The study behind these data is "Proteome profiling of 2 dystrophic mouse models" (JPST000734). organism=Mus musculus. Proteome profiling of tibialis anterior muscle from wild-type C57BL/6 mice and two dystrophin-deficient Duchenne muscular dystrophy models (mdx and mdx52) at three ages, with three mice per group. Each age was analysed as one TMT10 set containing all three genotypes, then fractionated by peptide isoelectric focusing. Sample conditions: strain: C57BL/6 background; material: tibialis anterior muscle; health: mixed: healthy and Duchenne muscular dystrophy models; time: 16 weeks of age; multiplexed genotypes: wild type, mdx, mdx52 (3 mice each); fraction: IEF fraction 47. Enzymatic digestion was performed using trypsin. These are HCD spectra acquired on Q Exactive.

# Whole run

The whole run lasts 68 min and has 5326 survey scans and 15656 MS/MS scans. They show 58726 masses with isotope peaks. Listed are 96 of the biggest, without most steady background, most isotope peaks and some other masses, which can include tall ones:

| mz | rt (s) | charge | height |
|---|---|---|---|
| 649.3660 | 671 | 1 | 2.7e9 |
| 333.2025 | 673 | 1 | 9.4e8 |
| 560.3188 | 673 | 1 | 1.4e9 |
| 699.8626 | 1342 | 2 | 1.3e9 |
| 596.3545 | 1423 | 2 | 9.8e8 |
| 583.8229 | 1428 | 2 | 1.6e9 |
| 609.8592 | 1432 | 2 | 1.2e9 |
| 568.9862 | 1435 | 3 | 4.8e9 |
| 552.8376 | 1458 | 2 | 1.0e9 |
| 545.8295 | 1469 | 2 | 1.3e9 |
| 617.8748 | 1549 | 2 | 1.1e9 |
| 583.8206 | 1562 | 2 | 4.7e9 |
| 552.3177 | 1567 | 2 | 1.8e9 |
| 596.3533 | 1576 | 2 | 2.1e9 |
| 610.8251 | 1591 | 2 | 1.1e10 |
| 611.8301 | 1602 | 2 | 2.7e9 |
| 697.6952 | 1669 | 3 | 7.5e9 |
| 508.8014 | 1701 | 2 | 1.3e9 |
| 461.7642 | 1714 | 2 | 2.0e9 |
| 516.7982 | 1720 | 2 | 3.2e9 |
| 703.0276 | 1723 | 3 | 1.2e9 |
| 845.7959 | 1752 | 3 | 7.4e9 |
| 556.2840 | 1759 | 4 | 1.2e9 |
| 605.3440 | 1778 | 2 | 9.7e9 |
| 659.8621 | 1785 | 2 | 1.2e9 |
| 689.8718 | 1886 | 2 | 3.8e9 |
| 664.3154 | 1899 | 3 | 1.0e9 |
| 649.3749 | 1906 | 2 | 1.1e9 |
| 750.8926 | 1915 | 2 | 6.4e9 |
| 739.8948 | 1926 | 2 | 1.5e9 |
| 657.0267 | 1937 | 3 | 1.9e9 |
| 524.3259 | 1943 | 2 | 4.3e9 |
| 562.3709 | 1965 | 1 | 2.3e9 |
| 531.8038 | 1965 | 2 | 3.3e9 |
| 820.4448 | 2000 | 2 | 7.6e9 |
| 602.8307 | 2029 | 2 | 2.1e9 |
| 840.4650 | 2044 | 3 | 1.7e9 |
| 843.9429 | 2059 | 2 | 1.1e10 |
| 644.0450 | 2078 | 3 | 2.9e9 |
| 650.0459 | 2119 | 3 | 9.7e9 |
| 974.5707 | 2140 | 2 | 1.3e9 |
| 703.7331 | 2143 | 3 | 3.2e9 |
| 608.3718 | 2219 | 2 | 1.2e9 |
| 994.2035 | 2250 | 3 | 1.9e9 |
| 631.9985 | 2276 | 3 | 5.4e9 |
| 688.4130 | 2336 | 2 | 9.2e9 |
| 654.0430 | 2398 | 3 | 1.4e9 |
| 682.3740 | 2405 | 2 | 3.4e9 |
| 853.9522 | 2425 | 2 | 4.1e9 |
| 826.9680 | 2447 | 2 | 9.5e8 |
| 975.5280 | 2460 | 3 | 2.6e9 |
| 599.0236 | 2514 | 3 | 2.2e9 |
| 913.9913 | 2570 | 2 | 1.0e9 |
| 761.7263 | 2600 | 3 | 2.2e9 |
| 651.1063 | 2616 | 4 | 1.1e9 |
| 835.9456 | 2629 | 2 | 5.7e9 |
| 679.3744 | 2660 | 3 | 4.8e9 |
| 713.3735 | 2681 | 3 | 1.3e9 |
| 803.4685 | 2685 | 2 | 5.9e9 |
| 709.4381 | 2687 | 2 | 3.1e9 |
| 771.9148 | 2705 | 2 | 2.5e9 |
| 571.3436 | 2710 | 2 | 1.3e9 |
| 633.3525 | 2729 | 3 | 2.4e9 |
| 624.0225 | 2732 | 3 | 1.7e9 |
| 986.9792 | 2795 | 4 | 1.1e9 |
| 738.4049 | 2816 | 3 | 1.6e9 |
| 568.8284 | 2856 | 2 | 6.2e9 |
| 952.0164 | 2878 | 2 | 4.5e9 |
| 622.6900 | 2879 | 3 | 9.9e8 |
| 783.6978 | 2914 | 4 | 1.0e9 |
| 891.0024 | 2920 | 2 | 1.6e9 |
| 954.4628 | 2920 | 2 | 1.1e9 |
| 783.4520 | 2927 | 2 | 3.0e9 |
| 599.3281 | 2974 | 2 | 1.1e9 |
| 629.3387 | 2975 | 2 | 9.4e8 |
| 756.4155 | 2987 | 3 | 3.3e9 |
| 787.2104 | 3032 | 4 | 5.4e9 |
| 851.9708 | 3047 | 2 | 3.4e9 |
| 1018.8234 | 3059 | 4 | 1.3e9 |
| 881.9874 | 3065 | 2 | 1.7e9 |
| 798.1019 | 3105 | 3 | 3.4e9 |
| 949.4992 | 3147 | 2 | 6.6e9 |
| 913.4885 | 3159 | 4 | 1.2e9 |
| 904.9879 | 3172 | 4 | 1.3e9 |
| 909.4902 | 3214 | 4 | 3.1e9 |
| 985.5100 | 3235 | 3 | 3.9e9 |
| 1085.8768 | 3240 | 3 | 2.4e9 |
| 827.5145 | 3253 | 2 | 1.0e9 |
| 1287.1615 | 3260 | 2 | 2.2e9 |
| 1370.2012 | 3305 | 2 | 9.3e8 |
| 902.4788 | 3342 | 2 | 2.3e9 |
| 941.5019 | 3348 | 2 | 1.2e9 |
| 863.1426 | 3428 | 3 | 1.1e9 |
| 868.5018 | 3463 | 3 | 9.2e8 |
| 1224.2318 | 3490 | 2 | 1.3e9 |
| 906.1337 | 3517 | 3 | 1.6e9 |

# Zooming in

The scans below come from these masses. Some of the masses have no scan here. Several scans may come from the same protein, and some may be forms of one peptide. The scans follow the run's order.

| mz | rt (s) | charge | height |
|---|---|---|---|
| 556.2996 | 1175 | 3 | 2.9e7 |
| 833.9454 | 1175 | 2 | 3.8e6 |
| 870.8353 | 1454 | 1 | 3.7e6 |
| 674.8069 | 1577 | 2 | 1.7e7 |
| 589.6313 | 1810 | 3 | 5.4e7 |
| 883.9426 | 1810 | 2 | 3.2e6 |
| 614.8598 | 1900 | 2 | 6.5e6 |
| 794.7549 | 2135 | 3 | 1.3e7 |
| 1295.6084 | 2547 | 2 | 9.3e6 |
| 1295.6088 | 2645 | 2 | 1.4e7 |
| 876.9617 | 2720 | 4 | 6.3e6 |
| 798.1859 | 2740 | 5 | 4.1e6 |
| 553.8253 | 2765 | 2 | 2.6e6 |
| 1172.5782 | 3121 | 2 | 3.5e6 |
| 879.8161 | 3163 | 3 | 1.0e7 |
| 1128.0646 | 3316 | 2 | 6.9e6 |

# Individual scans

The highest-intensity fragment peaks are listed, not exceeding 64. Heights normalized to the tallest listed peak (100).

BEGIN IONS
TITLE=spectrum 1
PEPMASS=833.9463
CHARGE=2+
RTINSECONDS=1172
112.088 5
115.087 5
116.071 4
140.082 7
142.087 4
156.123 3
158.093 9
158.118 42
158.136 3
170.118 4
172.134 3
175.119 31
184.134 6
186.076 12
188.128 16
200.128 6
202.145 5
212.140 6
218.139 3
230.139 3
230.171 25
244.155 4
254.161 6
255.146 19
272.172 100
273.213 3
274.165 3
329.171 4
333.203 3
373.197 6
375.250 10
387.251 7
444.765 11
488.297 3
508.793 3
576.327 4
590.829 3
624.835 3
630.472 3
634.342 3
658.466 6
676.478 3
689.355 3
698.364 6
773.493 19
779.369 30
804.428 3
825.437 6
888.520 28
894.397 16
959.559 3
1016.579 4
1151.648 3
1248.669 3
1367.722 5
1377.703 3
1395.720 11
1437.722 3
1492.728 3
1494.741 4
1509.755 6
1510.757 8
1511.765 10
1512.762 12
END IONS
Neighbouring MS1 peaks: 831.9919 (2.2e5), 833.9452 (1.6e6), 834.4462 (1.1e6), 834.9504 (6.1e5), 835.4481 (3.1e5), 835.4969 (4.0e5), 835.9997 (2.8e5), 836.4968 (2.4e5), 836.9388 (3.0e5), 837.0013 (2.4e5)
Best match: (+229.16)-AK(+229.16)N(+0.98)DAGYSEPR, 99%
Assigned peaks:
175.119	y1 +R
272.172	y2 +P
779.369	y7
894.397	y8 +D
658.466	b2 +(+229.16)-AK(+229.16)
773.493	b3 +N(+0.98)
888.520	b4 +D
959.559	b5 +A
1016.579	b6 +G
508.793	b6(2+)
1395.720	b9 +YSE
698.364	b9(2+)
158.093	y1-NH3
254.161	y2-H2O
255.146	y2-NH3
1248.669	b8-H2O
624.835	b8-H2O(2+)
1377.703	b9-H2O
689.355	b9-H2O(2+)
273.213	a1
630.472	a2
1367.722	a9
825.437	p-NH3(2+)
112.088	imm R-NH3
230.171	whole tag

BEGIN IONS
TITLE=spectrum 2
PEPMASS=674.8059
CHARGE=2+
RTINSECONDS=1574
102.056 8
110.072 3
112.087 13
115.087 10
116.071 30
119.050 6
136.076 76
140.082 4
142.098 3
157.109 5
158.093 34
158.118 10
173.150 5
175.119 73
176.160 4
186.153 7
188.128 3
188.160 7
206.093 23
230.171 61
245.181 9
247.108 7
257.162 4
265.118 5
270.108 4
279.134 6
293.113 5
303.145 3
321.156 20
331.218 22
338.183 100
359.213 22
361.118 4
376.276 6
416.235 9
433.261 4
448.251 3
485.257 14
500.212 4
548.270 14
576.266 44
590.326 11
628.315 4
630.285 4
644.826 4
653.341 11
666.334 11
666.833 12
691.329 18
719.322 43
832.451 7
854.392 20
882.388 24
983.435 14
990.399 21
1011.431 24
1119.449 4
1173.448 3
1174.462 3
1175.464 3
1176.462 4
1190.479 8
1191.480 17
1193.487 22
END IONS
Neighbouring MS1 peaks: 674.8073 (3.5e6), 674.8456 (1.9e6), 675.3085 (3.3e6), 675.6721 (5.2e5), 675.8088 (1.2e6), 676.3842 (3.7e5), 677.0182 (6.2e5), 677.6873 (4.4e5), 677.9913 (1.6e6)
Best match: (+229.16)-EGC(+57.02)E(+14.02)YEYR, 90%
Assigned peaks:
175.119	y1 +R
338.183	y2 +Y
630.285	y4 +YE
990.399	y7 +GC(+57.02)E(+14.02)
359.213	b1 +(+229.16)-E
416.235	b2 +G
576.266	b3 +C(+57.02)
719.322	b4 +E(+14.02)
882.388	b5 +Y
1011.431	b6 +E
157.109	y1-H2O
158.093	y1-NH3
321.156	y2-NH3
331.218	a1
548.270	a3
691.329	a4
854.392	a5
983.435	a6
265.118	int. YE-CO
293.113	int. YE
361.118	int. GC(+57.02)E(+14.02)
102.056	imm E
112.087	imm R-NH3
136.076	imm Y
230.171	whole tag

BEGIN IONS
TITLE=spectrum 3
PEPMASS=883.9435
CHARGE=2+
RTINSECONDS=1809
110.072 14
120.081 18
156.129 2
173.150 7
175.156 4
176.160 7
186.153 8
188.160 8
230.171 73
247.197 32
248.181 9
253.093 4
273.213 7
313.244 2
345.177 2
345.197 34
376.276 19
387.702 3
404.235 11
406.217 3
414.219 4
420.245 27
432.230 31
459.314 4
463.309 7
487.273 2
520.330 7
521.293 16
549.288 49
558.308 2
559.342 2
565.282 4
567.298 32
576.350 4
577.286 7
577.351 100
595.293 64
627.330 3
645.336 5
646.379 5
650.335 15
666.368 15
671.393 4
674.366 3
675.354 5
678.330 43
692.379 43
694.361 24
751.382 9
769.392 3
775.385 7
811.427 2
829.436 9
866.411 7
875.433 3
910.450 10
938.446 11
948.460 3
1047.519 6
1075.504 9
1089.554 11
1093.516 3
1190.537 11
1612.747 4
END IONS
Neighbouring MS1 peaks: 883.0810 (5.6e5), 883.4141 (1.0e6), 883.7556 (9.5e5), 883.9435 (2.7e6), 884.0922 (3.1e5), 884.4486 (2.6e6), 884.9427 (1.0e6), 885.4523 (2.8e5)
Best match: (+229.16)-W(+3.99)EEPYHDGGSK(+229.16), 90%
Assigned peaks:
376.276	y1 +K(+229.16)
463.309	y2 +S
520.330	y3 +G
577.351	y4 +G
692.379	y5 +D
829.436	y6 +H
1089.554	y8 +PY
420.245	b1 +(+229.16)-W(+3.99)
549.288	b2 +E
678.330	b3 +E
775.385	b4 +P
938.446	b5 +Y
1075.504	b6 +H
1190.537	b7 +D
559.342	y4-H2O
674.366	y5-H2O
675.354	y5-NH3
811.427	y6-H2O
406.217	y6-H2O(2+)
521.293	a2
650.335	a3
910.450	a5
875.433	p-NH3(2+)
253.093	int. HD
110.072	imm H
230.171	whole tag

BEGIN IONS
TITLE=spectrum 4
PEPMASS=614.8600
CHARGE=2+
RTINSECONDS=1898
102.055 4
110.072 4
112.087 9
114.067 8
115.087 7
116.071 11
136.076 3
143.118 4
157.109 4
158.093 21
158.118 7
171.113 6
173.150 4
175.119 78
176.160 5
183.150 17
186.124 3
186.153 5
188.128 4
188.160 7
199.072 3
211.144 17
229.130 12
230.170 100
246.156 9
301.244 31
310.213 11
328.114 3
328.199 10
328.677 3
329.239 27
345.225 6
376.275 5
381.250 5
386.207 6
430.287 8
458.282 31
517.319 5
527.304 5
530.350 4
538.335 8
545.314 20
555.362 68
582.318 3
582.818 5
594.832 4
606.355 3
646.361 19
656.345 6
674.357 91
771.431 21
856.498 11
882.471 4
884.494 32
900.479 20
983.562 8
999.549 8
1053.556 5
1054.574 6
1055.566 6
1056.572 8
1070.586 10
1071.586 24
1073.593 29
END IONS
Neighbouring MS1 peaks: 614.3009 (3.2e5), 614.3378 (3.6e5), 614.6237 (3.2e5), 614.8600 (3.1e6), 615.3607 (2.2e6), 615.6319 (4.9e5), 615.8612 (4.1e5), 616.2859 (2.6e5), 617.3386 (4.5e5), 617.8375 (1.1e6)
Best match: (+229.16)-VESEPIVAR, 99%
Assigned peaks:
175.119	y1 +R
246.156	y2 +A
345.225	y3 +V
555.362	y5 +PI
771.431	y7 +SE
900.479	y8 +E
329.239	b1 +(+229.16)-V
458.282	b2 +E
545.314	b3 +S
674.357	b4 +E
884.494	b6 +PI
983.562	b7 +V
157.109	y1-H2O
158.093	y1-NH3
229.130	y2-NH3
328.199	y3-NH3
538.335	y5-NH3
882.471	y8-H2O
527.304	b3-H2O
656.345	b4-H2O
301.244	a1
430.287	a2
517.319	a3
646.361	a4
856.498	a6
143.118	int. VA-CO
171.113	int. VA
183.150	int. PI-CO
211.144	int. PI
310.213	int. PIV
381.250	int. PIVA
102.055	imm E
112.087	imm R-NH3
230.170	whole tag

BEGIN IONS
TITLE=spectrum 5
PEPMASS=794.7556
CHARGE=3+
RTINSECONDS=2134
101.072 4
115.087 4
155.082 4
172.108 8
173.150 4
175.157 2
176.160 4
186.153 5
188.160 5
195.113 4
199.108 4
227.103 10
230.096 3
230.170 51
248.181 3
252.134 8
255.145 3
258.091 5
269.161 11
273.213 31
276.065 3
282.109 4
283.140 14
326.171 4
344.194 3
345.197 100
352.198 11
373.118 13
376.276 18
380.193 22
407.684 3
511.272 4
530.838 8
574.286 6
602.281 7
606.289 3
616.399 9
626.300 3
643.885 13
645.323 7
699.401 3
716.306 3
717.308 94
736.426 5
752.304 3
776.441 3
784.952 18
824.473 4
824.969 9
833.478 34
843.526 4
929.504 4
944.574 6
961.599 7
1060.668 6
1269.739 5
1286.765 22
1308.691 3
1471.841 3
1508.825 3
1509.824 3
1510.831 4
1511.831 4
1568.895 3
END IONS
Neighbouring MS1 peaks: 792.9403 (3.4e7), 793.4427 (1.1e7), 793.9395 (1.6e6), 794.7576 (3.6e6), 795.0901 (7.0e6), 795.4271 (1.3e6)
Best match: (+229.16)-DPC(+57.02)DPPGQPEVTNITRK(+229.16), 99%
Assigned peaks:
376.276	y1 +K(+229.16)
961.599	y6
1060.668	y7 +V
530.838	y7(2+)
1286.765	y9 +PE
643.885	y9(2+)
1471.841	y11 +GQ
736.426	y11(2+)
1568.895	y12 +P
784.952	y12(2+)
833.478	y13(2+) +P
345.197	b1 +(+229.16)-D
602.281	b3 +PC(+57.02)
717.308	b4 +D
616.399	y3-NH3
843.526	y5-NH3
944.574	y6-NH3
1269.739	y9-NH3
699.401	y10-NH3(2+)
776.441	y12-NH3(2+)
824.473	y13-H2O(2+)
824.969	y13-NH3(2+)
574.286	a3
155.082	int. PG
195.113	int. PP
199.108	int. PE-CO
227.103	int. PE
230.096	int. PC(+57.02)-CO
252.134	int. PPG
258.091	int. PC(+57.02)
276.065	int. C(+57.02)D
283.140	int. PGQ
326.171	int. PEV
373.118	int. PC(+57.02)D
380.193	int. PPGQ
606.289	int. PPGQPE
101.072	imm Q
230.170	whole tag

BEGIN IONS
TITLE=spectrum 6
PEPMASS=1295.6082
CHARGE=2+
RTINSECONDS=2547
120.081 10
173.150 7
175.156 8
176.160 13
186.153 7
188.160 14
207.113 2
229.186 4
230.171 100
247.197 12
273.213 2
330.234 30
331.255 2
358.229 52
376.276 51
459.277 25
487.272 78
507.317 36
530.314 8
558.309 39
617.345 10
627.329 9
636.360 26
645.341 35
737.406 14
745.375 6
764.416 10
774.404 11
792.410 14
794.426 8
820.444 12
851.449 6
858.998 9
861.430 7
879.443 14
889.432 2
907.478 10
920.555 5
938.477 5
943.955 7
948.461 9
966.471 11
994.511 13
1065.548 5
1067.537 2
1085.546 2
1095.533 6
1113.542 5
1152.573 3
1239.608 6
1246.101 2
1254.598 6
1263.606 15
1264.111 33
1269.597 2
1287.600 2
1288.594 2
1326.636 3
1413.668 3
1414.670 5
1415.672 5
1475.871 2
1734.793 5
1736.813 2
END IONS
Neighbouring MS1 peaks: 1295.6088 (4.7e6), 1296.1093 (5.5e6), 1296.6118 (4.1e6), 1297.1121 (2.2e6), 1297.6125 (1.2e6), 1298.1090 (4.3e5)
Best match: (+229.16)-QEASFSSFSSSSASSM(+15.99)TEMK(+229.16), 99%
Assigned peaks:
376.276	y1 +K(+229.16)
507.317	y2 +M
636.360	y3 +E
737.406	y4 +T
358.229	b1 +(+229.16)-Q
487.272	b2 +E
558.309	b3 +A
645.341	b4 +S
792.410	b5 +F
879.443	b6 +S
966.471	b7 +S
1113.542	b8 +F
1287.600	b10 +SS
820.444	y5-CH4SO
907.478	y6-CH4SO
994.511	y7-CH4SO
1065.548	y8-CH4SO
1152.573	y9-CH4SO
1239.608	y10-CH4SO
1326.636	y11-CH4SO
1413.668	y12-CH4SO
627.329	b4-H2O
774.404	b5-H2O
861.430	b6-H2O
948.461	b7-H2O
1095.533	b8-H2O
1269.597	b10-H2O
330.234	a1
459.277	a2
530.314	a3
617.345	a4
764.416	a5
851.449	a6
938.477	a7
1085.546	a8
1263.606	p-CH4SO(2+)
120.081	imm F
230.171	whole tag
1264.111	p-CH4SO(2+)+i
1288.594	b10+i

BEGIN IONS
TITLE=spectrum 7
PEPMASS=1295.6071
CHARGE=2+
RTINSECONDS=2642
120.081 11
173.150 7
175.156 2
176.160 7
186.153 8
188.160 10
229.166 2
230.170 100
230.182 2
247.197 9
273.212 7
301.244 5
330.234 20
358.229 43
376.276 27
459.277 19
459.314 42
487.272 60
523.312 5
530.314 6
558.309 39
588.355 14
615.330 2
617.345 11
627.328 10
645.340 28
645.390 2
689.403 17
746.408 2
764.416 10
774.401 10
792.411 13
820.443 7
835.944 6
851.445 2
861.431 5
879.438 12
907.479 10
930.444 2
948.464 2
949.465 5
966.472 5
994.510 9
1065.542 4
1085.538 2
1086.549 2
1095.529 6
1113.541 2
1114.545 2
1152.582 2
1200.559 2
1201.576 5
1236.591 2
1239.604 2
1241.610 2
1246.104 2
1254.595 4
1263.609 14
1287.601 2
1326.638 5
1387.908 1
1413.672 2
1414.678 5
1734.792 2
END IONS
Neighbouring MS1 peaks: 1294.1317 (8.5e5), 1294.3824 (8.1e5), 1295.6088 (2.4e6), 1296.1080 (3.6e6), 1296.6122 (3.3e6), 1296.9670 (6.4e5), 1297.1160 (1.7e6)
Same precursor as scan 6, but 2 min later. A modification may sit on another residue here, which would move the fragments between the two sites. The peaks in common include that scan's b3, b4, b5, b6, b7, b8, b10 and y1.
Best match: (+229.16)-QEASFSSFSSSSASSMTEM(+15.99)K(+229.16), 98%
Assigned peaks:
376.276	y1 +K(+229.16)
523.312	y2 +M(+15.99)
358.229	b1 +(+229.16)-Q
487.272	b2 +E
558.309	b3 +A
645.340	b4 +S
792.411	b5 +F
879.438	b6 +S
966.472	b7 +S
1113.541	b8 +F
1287.601	b10 +SS
459.314	y2-CH4SO
588.355	y3-CH4SO
689.403	y4-CH4SO
820.443	y5-CH4SO
907.479	y6-CH4SO
994.510	y7-CH4SO
1065.542	y8-CH4SO
1152.582	y9-CH4SO
1239.604	y10-CH4SO
1326.638	y11-CH4SO
1413.672	y12-CH4SO
627.328	b4-H2O
774.401	b5-H2O
861.431	b6-H2O
948.464	b7-H2O
1095.529	b8-H2O
330.234	a1
459.277	a2
530.314	a3
617.345	a4
764.416	a5
851.445	a6
1263.609	p-CH4SO(2+)
120.081	imm F
230.170	whole tag
1114.545	b8+i

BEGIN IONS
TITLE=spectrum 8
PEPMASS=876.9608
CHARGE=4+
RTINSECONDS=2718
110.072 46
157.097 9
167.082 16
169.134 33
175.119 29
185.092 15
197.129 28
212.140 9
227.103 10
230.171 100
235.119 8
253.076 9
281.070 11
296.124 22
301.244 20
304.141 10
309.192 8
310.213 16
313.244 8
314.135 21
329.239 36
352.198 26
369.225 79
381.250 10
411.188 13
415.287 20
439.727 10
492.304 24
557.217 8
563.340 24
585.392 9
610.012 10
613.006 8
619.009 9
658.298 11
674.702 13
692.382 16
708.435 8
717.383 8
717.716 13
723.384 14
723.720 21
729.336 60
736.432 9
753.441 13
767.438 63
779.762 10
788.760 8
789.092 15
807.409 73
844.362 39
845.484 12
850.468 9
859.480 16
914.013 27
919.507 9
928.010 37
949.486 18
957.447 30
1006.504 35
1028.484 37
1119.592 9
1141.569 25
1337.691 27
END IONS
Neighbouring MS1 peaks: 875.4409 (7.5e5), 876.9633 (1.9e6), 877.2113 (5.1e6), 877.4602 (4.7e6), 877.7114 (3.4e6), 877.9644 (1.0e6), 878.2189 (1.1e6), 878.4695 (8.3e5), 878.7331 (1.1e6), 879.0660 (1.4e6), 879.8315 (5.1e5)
Best match: (+229.16)-VYAEN(+0.98)AAGIGK(+229.16)PSHPSEPVLAIDAC(+57.02)EPPR, 99%
Assigned peaks:
175.119	y1 +R
369.225	y3 +PP
658.298	y5 +C(+57.02)E
729.336	y6 +A
844.362	y7 +D
957.447	y8 +I
1028.484	y9 +A
1141.569	y10 +L
1337.691	y12 +PV
329.239	b1 +(+229.16)-V
492.304	b2 +Y
563.340	b3 +A
692.382	b4 +E
807.409	b5 +N(+0.98)
949.486	b7 +AA
1006.504	b8 +G
1119.592	b9 +I
767.438	b11(2+) +GK(+229.16)
859.480	b13(2+) +PS
928.010	b14(2+) +H
619.009	b14(3+)
723.384	b17(3+) +PSE
788.760	b19(3+) +PV
352.198	y3-NH3
850.468	b13-H2O(2+)
301.244	a1
157.097	int. PS-CO
167.082	int. PS-H2O
169.134	int. PV-CO
185.092	int. PS
197.129	int. PV
227.103	int. EP
235.119	int. HP
296.124	int. PSE-H2O
310.213	int. PVL
314.135	int. PSE
381.250	int. PVLA
411.188	int. PSEP
415.287	int. GK(+229.16)
585.392	int. GIGK(+229.16)
110.072	imm H
230.171	whole tag
723.720	b17(3+)+i
789.092	b19(3+)+i

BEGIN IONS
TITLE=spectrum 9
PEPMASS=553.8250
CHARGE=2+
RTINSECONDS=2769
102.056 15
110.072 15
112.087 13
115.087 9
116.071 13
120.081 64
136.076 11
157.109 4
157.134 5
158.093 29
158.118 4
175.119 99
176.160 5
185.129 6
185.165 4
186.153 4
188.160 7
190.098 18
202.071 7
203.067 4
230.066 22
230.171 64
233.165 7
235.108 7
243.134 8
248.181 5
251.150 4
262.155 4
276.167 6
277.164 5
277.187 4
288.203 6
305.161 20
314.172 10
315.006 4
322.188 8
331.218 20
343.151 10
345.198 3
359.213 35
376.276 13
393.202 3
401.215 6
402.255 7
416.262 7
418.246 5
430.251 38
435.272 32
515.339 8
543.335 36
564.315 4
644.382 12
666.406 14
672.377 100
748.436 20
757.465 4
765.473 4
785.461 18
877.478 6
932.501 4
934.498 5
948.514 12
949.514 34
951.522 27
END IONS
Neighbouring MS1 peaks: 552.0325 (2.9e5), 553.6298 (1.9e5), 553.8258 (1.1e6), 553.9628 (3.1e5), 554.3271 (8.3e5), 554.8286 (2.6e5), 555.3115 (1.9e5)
Best match: (+229.16)-EAIEIFR, 99%
Assigned peaks:
175.119	y1 +R
322.188	y2 +F
435.272	y3 +I
564.315	y4 +E
748.436	y6 +AI
359.213	b1 +(+229.16)-E
430.251	b2 +A
543.335	b3 +I
672.377	b4 +E
785.461	b5 +I
157.109	y1-H2O
158.093	y1-NH3
305.161	y2-NH3
418.246	y3-NH3
331.218	a1
402.255	a2
515.339	a3
644.382	a4
757.465	a5
157.134	int. AI-CO
185.129	int. AI
243.134	int. IE
314.172	int. AIE
102.056	imm E
112.087	imm R-NH3
120.081	imm F
230.171	whole tag

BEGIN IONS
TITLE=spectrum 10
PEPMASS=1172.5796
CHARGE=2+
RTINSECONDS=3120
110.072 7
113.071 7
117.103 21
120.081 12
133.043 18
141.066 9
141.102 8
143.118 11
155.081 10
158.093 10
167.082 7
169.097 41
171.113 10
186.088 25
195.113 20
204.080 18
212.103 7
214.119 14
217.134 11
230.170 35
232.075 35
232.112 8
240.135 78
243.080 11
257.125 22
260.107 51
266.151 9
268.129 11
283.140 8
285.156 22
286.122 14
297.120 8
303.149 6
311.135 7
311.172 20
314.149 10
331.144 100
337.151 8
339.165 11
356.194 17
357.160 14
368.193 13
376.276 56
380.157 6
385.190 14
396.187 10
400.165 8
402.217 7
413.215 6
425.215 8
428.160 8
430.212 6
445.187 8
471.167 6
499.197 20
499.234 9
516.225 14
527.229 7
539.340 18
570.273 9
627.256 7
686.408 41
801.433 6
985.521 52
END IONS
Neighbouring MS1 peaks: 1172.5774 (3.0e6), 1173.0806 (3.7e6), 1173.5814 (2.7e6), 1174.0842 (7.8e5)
Best match: VC(+57.02)AVNAAGVGPFSEPSDFYK(+229.16), 90%
Assigned peaks:
376.276	y1 +K(+229.16)
539.340	y2 +Y
686.408	y3 +F
801.433	y4 +D
985.521	y6 +PS
260.107	b2 +VC(+57.02)
331.144	b3 +A
430.212	b4 +V
527.229	b5-NH3
232.112	a2
303.149	a3
402.217	a4
214.119	int. GVG
257.125	int. NAA
285.156	int. AVN
311.172	int. GVGP
314.149	int. NAAG
356.194	int. AVNA
445.187	int. C(+57.02)AVN
120.081	imm F
133.043	imm C(cam)
230.170	whole tag

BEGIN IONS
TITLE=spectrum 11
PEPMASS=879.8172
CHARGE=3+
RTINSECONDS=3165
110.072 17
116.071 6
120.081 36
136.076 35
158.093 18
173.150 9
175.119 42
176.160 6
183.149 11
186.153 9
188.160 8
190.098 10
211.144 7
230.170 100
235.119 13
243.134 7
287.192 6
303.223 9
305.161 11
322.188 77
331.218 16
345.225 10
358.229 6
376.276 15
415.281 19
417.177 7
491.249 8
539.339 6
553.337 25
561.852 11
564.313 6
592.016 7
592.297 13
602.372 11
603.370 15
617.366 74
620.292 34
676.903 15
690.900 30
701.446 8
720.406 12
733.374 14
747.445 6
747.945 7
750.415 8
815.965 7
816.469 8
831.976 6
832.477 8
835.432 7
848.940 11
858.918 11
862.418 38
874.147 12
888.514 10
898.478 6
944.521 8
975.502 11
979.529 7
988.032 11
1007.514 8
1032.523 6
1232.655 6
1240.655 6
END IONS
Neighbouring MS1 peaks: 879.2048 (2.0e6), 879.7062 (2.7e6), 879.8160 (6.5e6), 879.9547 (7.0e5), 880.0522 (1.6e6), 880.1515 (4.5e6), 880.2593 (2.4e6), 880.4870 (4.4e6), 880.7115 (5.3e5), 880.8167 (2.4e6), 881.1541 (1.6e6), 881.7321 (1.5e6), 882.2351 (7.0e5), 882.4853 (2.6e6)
Best match: (+229.16)-TC(+57.02)EIEIGQLK(+229.16)EQSVLEFR, 99%
Assigned peaks:
175.119	y1 +R
322.188	y2 +F
564.313	y4 +LE
750.415	y6 +SV
1007.514	y8 +EQ
831.976	y12(2+)
888.514	y13(2+) +I
331.218	b1 +(+229.16)-T
491.249	b2 +C(+57.02)
620.292	b3 +E
733.374	b4 +I
862.418	b5 +E
975.502	b6 +I
1032.523	b7 +G
815.965	b10(2+) +QLK(+229.16)
944.521	b12(2+) +EQ
988.032	b13(2+) +S
158.093	y1-NH3
305.161	y2-NH3
303.223	a1
592.297	a3
874.147	p-NH3(3+)
243.134	int. EI
120.081	imm F
230.170	whole tag
816.469	b10(2+)+i
832.477	y12(2+)+i

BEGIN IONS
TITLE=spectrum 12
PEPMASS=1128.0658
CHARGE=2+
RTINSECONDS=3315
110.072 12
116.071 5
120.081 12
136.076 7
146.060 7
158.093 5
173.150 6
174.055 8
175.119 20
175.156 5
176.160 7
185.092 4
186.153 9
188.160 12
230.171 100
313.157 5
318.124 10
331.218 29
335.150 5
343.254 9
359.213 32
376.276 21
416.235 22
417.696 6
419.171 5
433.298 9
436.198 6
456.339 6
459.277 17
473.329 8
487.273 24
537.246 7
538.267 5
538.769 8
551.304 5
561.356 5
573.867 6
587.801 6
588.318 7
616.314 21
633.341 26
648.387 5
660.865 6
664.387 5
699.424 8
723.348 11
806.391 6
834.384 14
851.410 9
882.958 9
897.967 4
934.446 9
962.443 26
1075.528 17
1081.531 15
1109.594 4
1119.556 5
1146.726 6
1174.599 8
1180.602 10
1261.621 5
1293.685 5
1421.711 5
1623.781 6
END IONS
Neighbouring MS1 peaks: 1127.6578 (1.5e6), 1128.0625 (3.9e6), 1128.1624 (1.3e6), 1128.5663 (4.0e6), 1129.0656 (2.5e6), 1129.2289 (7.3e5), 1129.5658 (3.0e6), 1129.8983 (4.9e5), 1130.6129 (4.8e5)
Best match: (+229.16)-EGAEW(+31.99)QLVSSAISVTTC(+57.02)R, 90%
Assigned peaks:
175.119	y1 +R
335.150	y2 +C(+57.02)
436.198	y3 +T
537.246	y4 +T
723.348	y6 +SV
1081.531	y10
1180.602	y11 +V
1293.685	y12 +L
359.213	b1 +(+229.16)-E
416.235	b2 +G
487.273	b3 +A
616.314	b4 +E
834.384	b5 +W(+31.99)
962.443	b6 +Q
1075.528	b7 +L
1174.599	b8 +V
1261.621	b9 +S
158.093	y1-NH3
318.124	y2-NH3
419.171	y3-NH3
331.218	a1
459.277	a3
588.318	a4
806.391	a5
934.446	a6
1119.556	p-NH3(2+)
230.171	whole tag

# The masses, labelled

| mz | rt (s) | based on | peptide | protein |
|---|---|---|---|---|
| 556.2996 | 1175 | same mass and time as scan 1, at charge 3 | (+229.16)-AK(+229.16)N(+0.98)DAGYSEPR | Ttn |
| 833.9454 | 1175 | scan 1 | (+229.16)-AK(+229.16)N(+0.98)DAGYSEPR | Ttn |
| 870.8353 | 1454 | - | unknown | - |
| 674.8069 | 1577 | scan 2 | (+229.16)-EGC(+57.02)E(+14.02)YEYR | Ttn |
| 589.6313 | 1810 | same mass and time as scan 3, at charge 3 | (+229.16)-W(+3.99)EEPYHDGGSK(+229.16) | Ttn |
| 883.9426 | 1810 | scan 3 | (+229.16)-W(+3.99)EEPYHDGGSK(+229.16) | Ttn |
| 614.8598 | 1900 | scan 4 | (+229.16)-VESEPIVAR | Ttn |
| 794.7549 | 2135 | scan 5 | (+229.16)-DPC(+57.02)DPPGQPEVTNITRK(+229.16) | Ttn |
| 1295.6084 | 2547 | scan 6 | (+229.16)-QEASFSSFSSSSASSM(+15.99)TEMK(+229.16) | Ttn |
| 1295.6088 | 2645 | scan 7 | (+229.16)-QEASFSSFSSSSASSMTEM(+15.99)K(+229.16) | Ttn |
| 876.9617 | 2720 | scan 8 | (+229.16)-VYAEN(+0.98)AAGIGK(+229.16)PSHPSEPVLAIDAC(+57.02)EPPR | Ttn |
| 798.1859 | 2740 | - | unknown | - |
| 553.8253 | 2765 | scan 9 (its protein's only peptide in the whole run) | (+229.16)-EAIEIFR | Gbp5 (rests on one peptide) |
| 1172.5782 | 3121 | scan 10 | VC(+57.02)AVNAAGVGPFSEPSDFYK(+229.16) | Ttn |
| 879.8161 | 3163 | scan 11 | (+229.16)-TC(+57.02)EIEIGQLK(+229.16)EQSVLEFR | Ttn |
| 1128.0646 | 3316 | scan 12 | (+229.16)-EGAEW(+31.99)QLVSSAISVTTC(+57.02)R | Ttn |

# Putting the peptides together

- Scans 1, 2, 3, 4, 5, 6, 7, 8, 10, 11 and 12: 10 peptides of Titin (Ttn, A2ASS6). These scans cover residues 27472-27488, 27838-27845, 28533-28561, 28929-28948, 29306-29323, 30409-30419, 30650-30660, 31015-31023, 32556-32573 and 35049-35068 of its 35213 residues.